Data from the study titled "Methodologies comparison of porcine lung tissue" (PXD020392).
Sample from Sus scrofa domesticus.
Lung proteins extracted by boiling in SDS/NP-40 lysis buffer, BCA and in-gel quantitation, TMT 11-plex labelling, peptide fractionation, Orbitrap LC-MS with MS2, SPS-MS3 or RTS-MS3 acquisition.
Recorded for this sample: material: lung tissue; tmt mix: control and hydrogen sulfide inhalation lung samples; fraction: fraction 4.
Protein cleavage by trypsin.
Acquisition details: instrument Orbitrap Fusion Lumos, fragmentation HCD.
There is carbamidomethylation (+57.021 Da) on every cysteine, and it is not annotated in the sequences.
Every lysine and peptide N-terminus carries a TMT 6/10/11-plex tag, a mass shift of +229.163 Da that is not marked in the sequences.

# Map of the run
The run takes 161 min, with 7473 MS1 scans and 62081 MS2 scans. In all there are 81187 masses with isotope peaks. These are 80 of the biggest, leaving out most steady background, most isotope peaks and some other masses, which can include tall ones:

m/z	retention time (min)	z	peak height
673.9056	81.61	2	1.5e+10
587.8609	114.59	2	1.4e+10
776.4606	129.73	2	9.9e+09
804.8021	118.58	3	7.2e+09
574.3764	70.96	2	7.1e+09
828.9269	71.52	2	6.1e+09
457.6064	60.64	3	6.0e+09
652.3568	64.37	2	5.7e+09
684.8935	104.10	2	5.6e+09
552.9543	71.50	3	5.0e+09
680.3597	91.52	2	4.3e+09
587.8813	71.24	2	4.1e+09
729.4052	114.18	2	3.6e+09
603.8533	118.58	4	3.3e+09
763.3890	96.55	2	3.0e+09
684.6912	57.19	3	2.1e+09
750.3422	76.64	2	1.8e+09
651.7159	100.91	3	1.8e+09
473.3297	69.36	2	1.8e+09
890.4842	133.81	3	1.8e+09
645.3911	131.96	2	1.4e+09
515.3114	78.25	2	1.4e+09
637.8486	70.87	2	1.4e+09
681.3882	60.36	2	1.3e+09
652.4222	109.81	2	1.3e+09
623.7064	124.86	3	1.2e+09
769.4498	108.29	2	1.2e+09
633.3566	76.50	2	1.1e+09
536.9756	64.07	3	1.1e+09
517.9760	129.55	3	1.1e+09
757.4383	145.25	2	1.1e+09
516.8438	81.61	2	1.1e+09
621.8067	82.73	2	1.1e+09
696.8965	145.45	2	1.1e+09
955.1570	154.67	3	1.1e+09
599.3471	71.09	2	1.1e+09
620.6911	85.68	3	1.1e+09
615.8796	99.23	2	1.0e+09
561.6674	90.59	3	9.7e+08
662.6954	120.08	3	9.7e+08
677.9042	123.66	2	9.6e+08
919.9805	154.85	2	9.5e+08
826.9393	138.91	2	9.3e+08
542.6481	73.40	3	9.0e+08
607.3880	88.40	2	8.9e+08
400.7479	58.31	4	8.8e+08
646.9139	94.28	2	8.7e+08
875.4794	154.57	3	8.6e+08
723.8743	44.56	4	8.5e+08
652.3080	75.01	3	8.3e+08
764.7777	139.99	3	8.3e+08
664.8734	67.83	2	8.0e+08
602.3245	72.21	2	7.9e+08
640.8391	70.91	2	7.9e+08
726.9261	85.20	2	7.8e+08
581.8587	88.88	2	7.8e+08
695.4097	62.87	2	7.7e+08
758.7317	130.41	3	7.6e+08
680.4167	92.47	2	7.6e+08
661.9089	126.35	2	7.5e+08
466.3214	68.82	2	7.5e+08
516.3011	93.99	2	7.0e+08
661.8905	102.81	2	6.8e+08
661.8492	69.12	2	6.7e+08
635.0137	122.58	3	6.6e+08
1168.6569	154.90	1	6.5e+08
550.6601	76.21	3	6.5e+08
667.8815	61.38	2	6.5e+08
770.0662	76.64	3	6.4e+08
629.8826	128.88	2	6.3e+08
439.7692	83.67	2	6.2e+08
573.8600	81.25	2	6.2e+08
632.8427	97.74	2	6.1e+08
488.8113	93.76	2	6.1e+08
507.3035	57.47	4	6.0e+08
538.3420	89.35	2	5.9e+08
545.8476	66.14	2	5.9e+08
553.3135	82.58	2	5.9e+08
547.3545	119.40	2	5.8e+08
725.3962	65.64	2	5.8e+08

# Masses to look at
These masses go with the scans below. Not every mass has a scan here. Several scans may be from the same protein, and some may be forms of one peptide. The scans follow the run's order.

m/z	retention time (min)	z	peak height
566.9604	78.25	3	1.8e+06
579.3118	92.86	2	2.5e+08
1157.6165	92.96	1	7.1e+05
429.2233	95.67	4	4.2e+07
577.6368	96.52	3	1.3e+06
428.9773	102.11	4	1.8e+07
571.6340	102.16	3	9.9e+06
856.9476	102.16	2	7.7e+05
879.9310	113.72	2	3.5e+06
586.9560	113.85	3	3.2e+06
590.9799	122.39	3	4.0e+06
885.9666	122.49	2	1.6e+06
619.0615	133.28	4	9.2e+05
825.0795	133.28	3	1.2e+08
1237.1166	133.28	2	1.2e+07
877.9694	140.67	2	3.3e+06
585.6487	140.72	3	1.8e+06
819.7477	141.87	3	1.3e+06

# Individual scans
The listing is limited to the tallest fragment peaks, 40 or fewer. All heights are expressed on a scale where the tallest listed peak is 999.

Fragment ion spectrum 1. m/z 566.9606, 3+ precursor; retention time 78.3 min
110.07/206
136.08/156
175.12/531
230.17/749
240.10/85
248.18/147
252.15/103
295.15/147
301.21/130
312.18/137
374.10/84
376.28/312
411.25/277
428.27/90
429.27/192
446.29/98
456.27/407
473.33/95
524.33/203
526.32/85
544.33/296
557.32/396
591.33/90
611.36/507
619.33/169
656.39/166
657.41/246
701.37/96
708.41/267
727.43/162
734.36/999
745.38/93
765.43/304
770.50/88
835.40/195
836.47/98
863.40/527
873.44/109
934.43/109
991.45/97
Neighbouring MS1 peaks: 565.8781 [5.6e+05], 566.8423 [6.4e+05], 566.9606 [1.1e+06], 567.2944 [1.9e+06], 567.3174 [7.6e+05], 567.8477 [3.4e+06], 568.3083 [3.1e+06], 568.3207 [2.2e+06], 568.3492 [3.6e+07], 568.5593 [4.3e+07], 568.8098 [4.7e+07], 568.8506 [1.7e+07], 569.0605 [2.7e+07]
Ions assigned: 110.07 H immonium, 136.08 Y immonium, 175.12 y1+, 230.17 intact tag, 295.15 y2-NH3+, 312.18 y2+, 411.25 y3+, 428.27 a2+, 456.27 b2+, 524.33 y4+, 591.33 a3+, 611.36 y5+, 619.33 b3+, 708.41 y6+, 734.36 b4+, 765.43 y7+, 835.40 a5+, 836.47 y8+, 863.40 b5+, 934.43 b6+, 991.45 b7+
ID: PEYDEAGPSIVHR 0.99

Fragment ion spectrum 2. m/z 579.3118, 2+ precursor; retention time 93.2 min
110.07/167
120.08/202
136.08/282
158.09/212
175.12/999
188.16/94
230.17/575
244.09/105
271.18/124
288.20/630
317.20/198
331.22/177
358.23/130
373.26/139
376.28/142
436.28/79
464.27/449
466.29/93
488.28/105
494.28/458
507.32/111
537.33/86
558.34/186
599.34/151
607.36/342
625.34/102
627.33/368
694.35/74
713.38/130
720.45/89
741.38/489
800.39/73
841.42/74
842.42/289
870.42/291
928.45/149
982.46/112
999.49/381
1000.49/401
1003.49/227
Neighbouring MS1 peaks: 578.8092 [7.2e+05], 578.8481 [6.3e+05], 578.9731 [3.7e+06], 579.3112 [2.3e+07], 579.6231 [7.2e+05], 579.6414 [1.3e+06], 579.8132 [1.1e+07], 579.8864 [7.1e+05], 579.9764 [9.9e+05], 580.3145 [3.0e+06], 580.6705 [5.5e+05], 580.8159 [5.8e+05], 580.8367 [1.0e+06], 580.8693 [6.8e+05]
Ions assigned: 120.08 F immonium, 136.08 Y immonium, 158.09 y1-NH3+, 175.12 y1+, 230.17 intact tag, 244.09 internal NE, 271.18 y2-NH3+, 288.20 y2+, 317.20 b1+, 436.28 a2+, 464.27 b2+, 599.34 a3+, 627.33 b3+, 694.35 y5+, 713.38 a4+, 741.38 b4+, 841.42 y6+, 842.42 a5+, 870.42 b5+
ID: SFYNELR 0.99

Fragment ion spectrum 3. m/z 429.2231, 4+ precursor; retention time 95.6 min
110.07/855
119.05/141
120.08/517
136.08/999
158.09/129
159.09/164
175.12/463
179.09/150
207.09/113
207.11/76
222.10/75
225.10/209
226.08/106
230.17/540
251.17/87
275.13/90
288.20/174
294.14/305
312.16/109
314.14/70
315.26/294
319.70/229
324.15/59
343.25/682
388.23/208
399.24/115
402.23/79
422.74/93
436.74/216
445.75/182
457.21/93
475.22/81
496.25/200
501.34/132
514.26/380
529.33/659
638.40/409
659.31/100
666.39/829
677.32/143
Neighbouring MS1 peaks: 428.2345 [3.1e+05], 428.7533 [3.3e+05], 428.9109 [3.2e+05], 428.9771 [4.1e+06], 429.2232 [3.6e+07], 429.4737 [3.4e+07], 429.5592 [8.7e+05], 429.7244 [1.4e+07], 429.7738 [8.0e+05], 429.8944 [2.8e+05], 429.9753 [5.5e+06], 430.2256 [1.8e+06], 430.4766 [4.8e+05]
Ions assigned: 110.07 H immonium, 120.08 F immonium, 136.08 Y immonium, 158.09 y1-NH3+, 159.09 W immonium, 175.12 y1+, 207.09 internal HS-H2O, 225.10 internal HS, 230.17 intact tag, 275.13 internal HH, 288.20 y2+, 315.26 a1+, 324.15 internal WH, 343.25 b1+, 399.24 y3-H2O+, 402.23 b4++, 436.74 b5-H2O++, 445.75 b5++, 496.25 y4-H2O+, 501.34 a2+, 514.26 y4+, 529.33 b2+, 638.40 a3+, 659.31 y5-H2O+, 666.39 b3+, 677.32 y5+
ID: IWHHSFYN[-17.0265]ELR 0.75

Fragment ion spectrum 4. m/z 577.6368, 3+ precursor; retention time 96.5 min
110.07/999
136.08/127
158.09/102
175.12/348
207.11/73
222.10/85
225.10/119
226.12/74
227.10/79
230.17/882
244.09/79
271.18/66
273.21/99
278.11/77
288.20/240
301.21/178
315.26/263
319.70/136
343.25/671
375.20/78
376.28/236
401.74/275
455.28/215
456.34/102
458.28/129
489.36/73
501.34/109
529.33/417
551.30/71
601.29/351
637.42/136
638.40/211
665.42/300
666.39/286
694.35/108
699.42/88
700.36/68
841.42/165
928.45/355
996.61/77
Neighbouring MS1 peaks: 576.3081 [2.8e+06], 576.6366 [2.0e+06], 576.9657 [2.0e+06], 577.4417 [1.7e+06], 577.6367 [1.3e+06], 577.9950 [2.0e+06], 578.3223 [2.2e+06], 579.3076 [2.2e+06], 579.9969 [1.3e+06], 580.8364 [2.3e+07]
Compared with scan 2, this peptide measures about 573.28 Da heavier. Shared peaks include scan 2's y1+, y2+, y5+ and y6+.
Ions assigned: 110.07 H immonium, 136.08 Y immonium, 158.09 y1-NH3+, 175.12 y1+, 225.10 internal HS, 230.17 intact tag, 244.09 internal NE, 271.18 y2-NH3+, 278.11 internal YN, 288.20 y2+, 315.26 a1+, 343.25 b1+, 501.34 a2+, 529.33 b2+, 638.40 a3+, 666.39 b3+, 694.35 y5+, 841.42 y6+, 928.45 y7+
ID: IWHHSFYNELR 0.99

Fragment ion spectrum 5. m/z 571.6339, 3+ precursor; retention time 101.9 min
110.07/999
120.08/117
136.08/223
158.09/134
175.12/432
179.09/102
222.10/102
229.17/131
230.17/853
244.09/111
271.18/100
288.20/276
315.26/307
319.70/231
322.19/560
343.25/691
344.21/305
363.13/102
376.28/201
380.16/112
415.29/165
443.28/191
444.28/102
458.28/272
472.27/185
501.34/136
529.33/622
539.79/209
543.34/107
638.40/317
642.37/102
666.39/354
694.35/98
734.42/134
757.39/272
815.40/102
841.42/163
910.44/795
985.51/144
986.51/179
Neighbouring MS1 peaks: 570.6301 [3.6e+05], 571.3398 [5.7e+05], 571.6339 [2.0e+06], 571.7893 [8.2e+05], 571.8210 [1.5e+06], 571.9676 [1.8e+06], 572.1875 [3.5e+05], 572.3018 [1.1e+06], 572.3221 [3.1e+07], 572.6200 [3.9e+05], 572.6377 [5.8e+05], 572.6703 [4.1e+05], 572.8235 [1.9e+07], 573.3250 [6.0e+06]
Relative to scan 4, this peptide measures about 18.01 Da lighter. Recurring here: scan 4's b1+, b2+, b3+, y1+, y2+, y5+ and y6+. Shifted by that mass: that scan's y7+ to 910.44.
Ions assigned: 110.07 H immonium, 120.08 F immonium, 136.08 Y immonium, 158.09 y1-NH3+, 175.12 y1+, 230.17 intact tag, 244.09 internal NE, 271.18 y2-NH3+, 288.20 y2+, 315.26 a1+, 343.25 b1+, 380.16 internal S[-18.0106]FY, 501.34 a2+, 529.33 b2+, 638.40 a3+, 666.39 b3+, 694.35 y5+, 841.42 y6+, 910.44 y7+
ID: IWHHS[-18.0106]FYNELR 0.90

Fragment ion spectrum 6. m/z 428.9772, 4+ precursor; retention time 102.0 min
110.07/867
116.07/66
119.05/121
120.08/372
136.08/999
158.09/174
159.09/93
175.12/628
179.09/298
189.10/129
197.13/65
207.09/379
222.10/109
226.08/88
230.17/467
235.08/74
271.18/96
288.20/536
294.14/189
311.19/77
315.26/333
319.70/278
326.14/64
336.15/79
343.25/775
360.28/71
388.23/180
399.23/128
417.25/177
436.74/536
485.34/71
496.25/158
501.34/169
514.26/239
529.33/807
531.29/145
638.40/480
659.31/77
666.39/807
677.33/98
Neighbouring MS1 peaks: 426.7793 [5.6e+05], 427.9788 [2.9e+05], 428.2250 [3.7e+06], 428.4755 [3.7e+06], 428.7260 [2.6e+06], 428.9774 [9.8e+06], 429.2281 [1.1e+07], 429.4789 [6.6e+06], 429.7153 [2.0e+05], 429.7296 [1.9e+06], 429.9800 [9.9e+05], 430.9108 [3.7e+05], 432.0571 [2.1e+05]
Same neutral mass as scan 5, at another charge and at about the same time. Recurring here: that scan's b1+, b2+, b3+, y1+ and y2+.
Ions assigned: 110.07 H immonium, 120.08 F immonium, 136.08 Y immonium, 158.09 y1-NH3+, 159.09 W immonium, 175.12 y1+, 179.09 internal HS[-18.0106]-CO, 207.09 internal HS[-18.0106], 230.17 intact tag, 271.18 y2-NH3+, 288.20 y2+, 315.26 a1+, 343.25 b1+, 399.23 y3-H2O+, 417.25 y3+, 436.74 b5++, 501.34 a2+, 514.26 y4-NH3+, 529.33 b2+, 531.29 y4+, 638.40 a3+, 666.39 b3+, 677.33 y5-NH3+
ID: IWHHS[-18.0106]FYNELR 0.85

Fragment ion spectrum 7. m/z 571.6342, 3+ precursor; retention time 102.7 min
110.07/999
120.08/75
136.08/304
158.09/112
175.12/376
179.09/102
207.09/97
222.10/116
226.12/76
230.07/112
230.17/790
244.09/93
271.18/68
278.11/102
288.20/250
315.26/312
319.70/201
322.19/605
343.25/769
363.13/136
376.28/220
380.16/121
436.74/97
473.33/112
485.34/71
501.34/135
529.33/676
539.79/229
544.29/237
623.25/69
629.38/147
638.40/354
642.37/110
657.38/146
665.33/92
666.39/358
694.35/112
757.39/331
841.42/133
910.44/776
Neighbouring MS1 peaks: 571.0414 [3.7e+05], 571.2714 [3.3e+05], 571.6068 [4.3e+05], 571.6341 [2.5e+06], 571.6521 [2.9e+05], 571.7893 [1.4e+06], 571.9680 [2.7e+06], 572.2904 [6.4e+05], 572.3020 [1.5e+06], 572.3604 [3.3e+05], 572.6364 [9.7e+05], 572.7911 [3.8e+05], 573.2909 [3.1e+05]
Same precursor as scan 5. The peaks in common include scan 5's b1+, b2+, b3+, y1+, y2+, y5+, y6+ and y7+.
Ions assigned: 110.07 H immonium, 120.08 F immonium, 136.08 Y immonium, 158.09 y1-NH3+, 175.12 y1+, 179.09 internal HS[-18.0106]-CO, 207.09 internal HS[-18.0106], 230.17 intact tag, 244.09 internal NE, 271.18 y2-NH3+, 278.11 internal YN, 288.20 y2+, 315.26 a1+, 343.25 b1+, 380.16 internal S[-18.0106]FY, 436.74 b5++, 501.34 a2+, 529.33 b2+, 638.40 a3+, 666.39 b3+, 694.35 y5+, 841.42 y6+, 910.44 y7+
ID: IWHHS[-18.0106]FYNELR 0.90

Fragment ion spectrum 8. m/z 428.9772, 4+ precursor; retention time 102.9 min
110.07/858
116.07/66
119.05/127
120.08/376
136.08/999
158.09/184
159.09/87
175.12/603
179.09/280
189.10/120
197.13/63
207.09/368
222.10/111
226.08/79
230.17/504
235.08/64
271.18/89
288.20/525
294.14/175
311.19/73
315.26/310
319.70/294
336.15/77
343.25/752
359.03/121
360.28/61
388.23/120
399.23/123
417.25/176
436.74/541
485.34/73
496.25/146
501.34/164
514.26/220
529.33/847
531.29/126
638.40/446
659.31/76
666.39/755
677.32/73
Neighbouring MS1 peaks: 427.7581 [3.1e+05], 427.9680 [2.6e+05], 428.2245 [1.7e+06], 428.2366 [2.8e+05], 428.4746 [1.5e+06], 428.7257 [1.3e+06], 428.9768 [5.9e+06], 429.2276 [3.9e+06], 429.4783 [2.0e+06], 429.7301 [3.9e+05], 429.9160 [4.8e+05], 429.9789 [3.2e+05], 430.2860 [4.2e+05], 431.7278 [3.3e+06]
Same precursor as scan 6. The peaks in common include scan 6's b1+, b2+, b3+, b5++, y1+, y2+, y3+ and y4+.
Ions assigned: 110.07 H immonium, 120.08 F immonium, 136.08 Y immonium, 158.09 y1-NH3+, 159.09 W immonium, 175.12 y1+, 179.09 internal HS[-18.0106]-CO, 207.09 internal HS[-18.0106], 230.17 intact tag, 271.18 y2-NH3+, 288.20 y2+, 315.26 a1+, 343.25 b1+, 399.23 y3-H2O+, 417.25 y3+, 436.74 b5++, 501.34 a2+, 514.26 y4-NH3+, 529.33 b2+, 531.29 y4+, 638.40 a3+, 666.39 b3+, 677.32 y5-NH3+
ID: IWHHS[-18.0106]FYNELR 0.85

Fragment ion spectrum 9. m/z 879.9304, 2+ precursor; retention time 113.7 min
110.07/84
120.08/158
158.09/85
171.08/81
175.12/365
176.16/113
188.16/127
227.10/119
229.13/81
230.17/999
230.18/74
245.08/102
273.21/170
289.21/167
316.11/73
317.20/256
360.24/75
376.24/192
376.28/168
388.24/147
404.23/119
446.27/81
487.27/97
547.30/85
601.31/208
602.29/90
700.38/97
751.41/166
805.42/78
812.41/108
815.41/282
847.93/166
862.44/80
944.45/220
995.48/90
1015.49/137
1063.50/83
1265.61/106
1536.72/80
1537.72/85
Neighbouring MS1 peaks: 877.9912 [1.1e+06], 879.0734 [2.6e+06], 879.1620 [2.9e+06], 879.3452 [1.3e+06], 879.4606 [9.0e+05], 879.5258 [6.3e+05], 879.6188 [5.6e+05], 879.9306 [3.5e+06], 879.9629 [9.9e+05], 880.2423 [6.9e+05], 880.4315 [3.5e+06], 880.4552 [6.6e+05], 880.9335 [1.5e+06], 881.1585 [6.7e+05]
Ions assigned: 120.08 F immonium, 158.09 y1-NH3+, 175.12 y1+, 229.13 y2-NH3+, 230.17 intact tag, 289.21 a1+, 316.11 internal DEA, 317.20 b1+, 376.24 a2+, 404.23 b2+, 446.27 y4+, 487.27 b3-CH4SO+, 601.31 b4-CH4SO+, 700.38 b5-CH4SO+, 751.41 y7+, 815.41 b6-CH4SO+, 847.93 prec-CH4SO++, 862.44 y8-H2O+, 944.45 b7-CH4SO+, 995.48 y9+, 1015.49 b8-CH4SO+
ID: SSM[+15.9949]NVDEAFSSLAR 0.90

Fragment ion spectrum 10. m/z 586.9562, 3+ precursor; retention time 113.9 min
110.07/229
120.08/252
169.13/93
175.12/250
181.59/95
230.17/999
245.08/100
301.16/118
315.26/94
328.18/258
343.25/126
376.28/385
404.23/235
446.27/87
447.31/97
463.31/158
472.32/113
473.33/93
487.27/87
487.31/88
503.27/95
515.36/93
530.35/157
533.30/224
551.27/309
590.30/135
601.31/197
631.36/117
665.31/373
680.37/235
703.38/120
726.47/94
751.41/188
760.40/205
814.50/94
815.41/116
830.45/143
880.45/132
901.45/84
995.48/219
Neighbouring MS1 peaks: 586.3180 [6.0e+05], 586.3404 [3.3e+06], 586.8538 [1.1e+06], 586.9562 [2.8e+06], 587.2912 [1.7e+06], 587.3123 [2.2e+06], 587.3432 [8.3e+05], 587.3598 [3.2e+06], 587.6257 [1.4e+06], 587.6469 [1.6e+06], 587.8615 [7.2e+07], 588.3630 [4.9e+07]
Same neutral mass as scan 9, at another charge and at about the same time. The peaks in common include scan 9's b2+, y1+, y4+, y7+ and y9+.
Ions assigned: 120.08 F immonium, 175.12 y1+, 230.17 intact tag, 404.23 b2+, 446.27 y4+, 487.27 b3-CH4SO+, 533.30 y5+, 551.27 b3+, 601.31 b4-CH4SO+, 665.31 b4+, 680.37 y6+, 751.41 y7+, 815.41 b6-CH4SO+, 880.45 y8+, 995.48 y9+
ID: SSM[+15.9949]NVDEAFSSLAR 0.99

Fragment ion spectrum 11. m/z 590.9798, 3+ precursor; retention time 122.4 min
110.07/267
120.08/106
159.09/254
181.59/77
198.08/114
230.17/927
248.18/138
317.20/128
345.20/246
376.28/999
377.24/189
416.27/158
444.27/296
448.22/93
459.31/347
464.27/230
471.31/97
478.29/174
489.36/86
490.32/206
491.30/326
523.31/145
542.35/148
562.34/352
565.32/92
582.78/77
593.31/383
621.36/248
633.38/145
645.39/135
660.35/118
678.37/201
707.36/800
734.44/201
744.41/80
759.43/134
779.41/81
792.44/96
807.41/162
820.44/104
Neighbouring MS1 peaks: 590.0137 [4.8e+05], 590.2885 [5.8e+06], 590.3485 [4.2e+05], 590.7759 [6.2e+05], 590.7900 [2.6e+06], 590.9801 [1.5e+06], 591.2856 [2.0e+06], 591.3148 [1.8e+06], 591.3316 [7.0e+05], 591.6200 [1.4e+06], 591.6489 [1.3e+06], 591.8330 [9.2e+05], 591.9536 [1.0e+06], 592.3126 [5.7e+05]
Ions assigned: 120.08 F immonium, 159.09 W immonium, 230.17 intact tag, 317.20 b1+, 376.28 y1+, 459.31 y2-CH4SO+, 464.27 b2+, 523.31 y2+, 565.32 a3+, 593.31 b3+, 645.39 y3-CH4SO+, 707.36 b4+, 759.43 y4-CH4SO+, 792.44 a5+, 820.44 b5+
ID: SFENIQNWM[+15.9949]K 0.99

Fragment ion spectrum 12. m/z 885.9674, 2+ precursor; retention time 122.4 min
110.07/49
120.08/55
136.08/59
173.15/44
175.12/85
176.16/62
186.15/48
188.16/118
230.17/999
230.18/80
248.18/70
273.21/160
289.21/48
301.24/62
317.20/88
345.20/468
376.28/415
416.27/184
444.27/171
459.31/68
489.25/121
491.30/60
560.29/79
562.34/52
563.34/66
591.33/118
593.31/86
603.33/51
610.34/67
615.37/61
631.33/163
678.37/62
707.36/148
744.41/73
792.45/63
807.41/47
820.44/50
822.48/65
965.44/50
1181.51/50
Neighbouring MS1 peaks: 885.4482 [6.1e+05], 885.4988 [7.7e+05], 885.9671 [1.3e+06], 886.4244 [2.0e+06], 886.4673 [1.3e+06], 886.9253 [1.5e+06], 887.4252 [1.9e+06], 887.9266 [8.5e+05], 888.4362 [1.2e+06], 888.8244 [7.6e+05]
The same neutral mass as scan 11, in a different charge state and at about the same time. The peaks in common include that scan's b1+, b3+, b4+, b5+ and y1+.
Ions assigned: 120.08 F immonium, 230.17 intact tag, 289.21 a1+, 317.20 b1+, 376.28 y1+, 459.31 y2-CH4SO+, 593.31 b3+, 707.36 b4+, 792.45 a5+, 820.44 b5+
ID: SFENIQNWM[+15.9949]K 0.99

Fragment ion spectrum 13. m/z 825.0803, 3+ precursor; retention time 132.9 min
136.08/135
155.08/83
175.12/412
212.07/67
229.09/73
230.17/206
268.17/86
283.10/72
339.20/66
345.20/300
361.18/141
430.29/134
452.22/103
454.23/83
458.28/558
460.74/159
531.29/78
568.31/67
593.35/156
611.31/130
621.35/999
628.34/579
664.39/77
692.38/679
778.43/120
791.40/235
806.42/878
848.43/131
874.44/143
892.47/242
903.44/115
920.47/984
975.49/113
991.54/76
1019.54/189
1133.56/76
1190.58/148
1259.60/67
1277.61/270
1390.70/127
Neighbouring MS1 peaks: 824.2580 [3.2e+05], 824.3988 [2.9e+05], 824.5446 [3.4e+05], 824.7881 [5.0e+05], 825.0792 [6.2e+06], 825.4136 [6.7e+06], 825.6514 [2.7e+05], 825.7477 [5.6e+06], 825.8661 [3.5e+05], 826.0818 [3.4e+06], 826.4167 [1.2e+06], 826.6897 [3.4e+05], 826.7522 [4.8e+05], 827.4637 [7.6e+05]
Ions assigned: 136.08 Y immonium, 155.08 internal PG, 175.12 y1+, 229.09 internal NN, 230.17 intact tag, 268.17 internal PGI, 339.20 internal PGIA, 345.20 b1+, 361.18 y3+, 430.29 a2+, 454.23 internal PGIAD, 458.28 b2+, 531.29 y5+, 593.35 a3+, 611.31 y6-NH3+, 621.35 b3+, 628.34 y6+, 664.39 a4+, 692.38 b4+, 778.43 a5+, 791.40 y7+, 806.42 b5+, 874.44 y8-CH4SO+, 892.47 a6+, 903.44 b6-NH3+, 920.47 b6+, 975.49 y9-CH4SO+, 991.54 a7+, 1019.54 b7+, 1133.56 y11-CH4SO+, 1190.58 y12-CH4SO+, 1277.61 y13-CH4SO+, 1390.70 y14-CH4SO+
ID: DLYANNVLSGGTTM[+15.9949]YPGIADR 0.99

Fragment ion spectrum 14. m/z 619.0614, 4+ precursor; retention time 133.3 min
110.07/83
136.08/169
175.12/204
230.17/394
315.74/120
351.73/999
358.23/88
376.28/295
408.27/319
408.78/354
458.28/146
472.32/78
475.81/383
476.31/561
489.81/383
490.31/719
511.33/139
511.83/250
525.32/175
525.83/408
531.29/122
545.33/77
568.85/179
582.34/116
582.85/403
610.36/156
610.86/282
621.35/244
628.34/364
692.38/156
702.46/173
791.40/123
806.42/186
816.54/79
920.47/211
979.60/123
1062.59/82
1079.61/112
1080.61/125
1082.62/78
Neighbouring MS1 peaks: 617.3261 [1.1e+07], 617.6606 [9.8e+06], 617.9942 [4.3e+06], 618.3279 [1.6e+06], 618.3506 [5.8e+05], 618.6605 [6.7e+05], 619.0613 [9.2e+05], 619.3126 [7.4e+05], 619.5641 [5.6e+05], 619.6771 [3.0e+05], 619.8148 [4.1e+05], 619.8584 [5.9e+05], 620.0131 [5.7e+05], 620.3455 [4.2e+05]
The same neutral mass as scan 13, in a different charge state and at about the same time. The peaks in common include that scan's b3+, b4+, b5+, b6+, y1+, y5+, y6+ and y7+.
Ions assigned: 136.08 Y immonium, 175.12 y1+, 230.17 intact tag, 458.28 b2+, 531.29 y5+, 621.35 b3+, 628.34 y6+, 692.38 b4+, 791.40 y7+, 806.42 b5+, 920.47 b6+
ID: DLYANNVLSGGTTM[+15.9949]YPGIADR 0.90

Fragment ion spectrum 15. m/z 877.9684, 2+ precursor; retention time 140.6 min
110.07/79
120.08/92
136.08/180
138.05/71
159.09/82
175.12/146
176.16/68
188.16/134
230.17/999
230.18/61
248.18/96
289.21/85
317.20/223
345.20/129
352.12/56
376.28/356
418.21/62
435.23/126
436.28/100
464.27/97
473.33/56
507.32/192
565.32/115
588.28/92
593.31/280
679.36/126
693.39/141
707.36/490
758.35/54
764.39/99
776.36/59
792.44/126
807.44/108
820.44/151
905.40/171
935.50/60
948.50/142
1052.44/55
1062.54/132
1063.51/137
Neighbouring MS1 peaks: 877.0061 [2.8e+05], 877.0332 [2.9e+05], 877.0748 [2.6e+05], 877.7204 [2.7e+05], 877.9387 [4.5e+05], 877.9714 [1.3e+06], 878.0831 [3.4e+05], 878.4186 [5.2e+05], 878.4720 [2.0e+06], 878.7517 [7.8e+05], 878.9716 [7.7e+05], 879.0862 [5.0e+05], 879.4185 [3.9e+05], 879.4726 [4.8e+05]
Compared with scan 11, this peptide measures about 16.00 Da lighter. Recurring here: that scan's b1+, b2+, b3+, b4+, b5+ and y1+. Shifted by that mass: that scan's y2+ to 507.32.
Ions assigned: 120.08 F immonium, 159.09 W immonium, 230.17 intact tag, 289.21 a1+, 317.20 b1+, 376.28 y1+, 436.28 a2+, 464.27 b2+, 507.32 y2+, 565.32 a3+, 593.31 b3+, 679.36 a4+, 693.39 y3+, 707.36 b4+, 792.44 a5+, 807.44 y4+, 820.44 b5+, 935.50 y5+, 948.50 b6+, 1062.54 b7+
ID: SFENIQNWMK 0.99

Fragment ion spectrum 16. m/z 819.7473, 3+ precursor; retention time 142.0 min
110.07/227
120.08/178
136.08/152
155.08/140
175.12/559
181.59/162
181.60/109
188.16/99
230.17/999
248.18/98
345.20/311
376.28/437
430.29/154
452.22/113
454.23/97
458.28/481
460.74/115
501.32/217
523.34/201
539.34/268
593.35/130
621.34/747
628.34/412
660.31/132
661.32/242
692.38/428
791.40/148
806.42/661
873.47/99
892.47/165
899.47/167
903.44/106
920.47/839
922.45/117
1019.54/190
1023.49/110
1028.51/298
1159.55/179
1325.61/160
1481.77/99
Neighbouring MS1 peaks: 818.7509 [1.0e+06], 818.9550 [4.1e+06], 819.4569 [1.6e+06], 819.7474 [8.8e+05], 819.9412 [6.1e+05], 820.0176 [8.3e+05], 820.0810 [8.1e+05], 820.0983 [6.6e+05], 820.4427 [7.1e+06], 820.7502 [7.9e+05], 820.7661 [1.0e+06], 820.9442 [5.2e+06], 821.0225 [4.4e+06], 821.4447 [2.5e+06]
Relative to scan 14, the neutral mass is about 16.00 Da lighter. Shared peaks include that scan's b2+, b3+, b4+, b5+, b6+, y1+, y6+ and y7+.
Ions assigned: 136.08 Y immonium, 155.08 internal PG, 175.12 y1+, 230.17 intact tag, 345.20 b1+, 430.29 a2+, 454.23 internal PGIAD, 458.28 b2+, 593.35 a3+, 621.34 b3+, 628.34 y6+, 692.38 b4+, 791.40 y7+, 806.42 b5+, 892.47 a6+, 903.44 b6-NH3+, 920.47 b6+, 922.45 y8+, 1019.54 b7+, 1023.49 y9+, 1325.61 y13+
ID: DLYANNVLSGGTTMYPGIADR 0.99

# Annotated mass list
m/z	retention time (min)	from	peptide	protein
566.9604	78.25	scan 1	PEYDEAGPSIVHR	a variant or close relative of ACTB
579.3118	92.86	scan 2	SFYNELR	a variant or close relative of ACTB
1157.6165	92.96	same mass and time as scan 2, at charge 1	SFYNELR	a variant or close relative of ACTB
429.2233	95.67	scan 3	IWHHSFYN[-17.0265]ELR (uncertain)	a variant or close relative of ACTB, if the peptide is right
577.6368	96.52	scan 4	IWHHSFYNELR	a variant or close relative of ACTB
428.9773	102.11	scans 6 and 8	IWHHS[-18.0106]FYNELR	a variant or close relative of ACTB
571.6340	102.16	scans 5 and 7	IWHHS[-18.0106]FYNELR	a variant or close relative of ACTB
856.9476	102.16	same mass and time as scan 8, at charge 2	IWHHS[-18.0106]FYNELR	a variant or close relative of ACTB
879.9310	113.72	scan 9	SSM[+15.9949]NVDEAFSSLAR	RAB13
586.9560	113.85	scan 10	SSM[+15.9949]NVDEAFSSLAR	RAB13
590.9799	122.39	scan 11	SFENIQNWM[+15.9949]K	RAB13
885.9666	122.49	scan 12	SFENIQNWM[+15.9949]K	RAB13
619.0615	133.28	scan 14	DLYANNVLSGGTTM[+15.9949]YPGIADR	a variant or close relative of ACTB
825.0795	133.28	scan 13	DLYANNVLSGGTTM[+15.9949]YPGIADR	a variant or close relative of ACTB
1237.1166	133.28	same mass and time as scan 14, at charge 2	DLYANNVLSGGTTM[+15.9949]YPGIADR	a variant or close relative of ACTB
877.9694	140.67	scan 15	SFENIQNWMK	RAB13
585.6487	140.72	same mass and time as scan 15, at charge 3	SFENIQNWMK	RAB13
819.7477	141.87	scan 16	DLYANNVLSGGTTMYPGIADR	a variant or close relative of ACTB

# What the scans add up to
- Scans 1, 2, 4, 5, 6, 7, 8, 13, 14 and 16: 4 peptides of Actin, cytoplasmic 1 (ACTB, Q6QAQ1) or of its close relatives. Scan 3 may belong here too.
- Scans 9, 10, 11, 12 and 15: 2 peptides of Ras-related protein Rab-13 (RAB13, A0A4X1VZW5). These scans cover residues 95-104 and 154-167 of its 203 residues.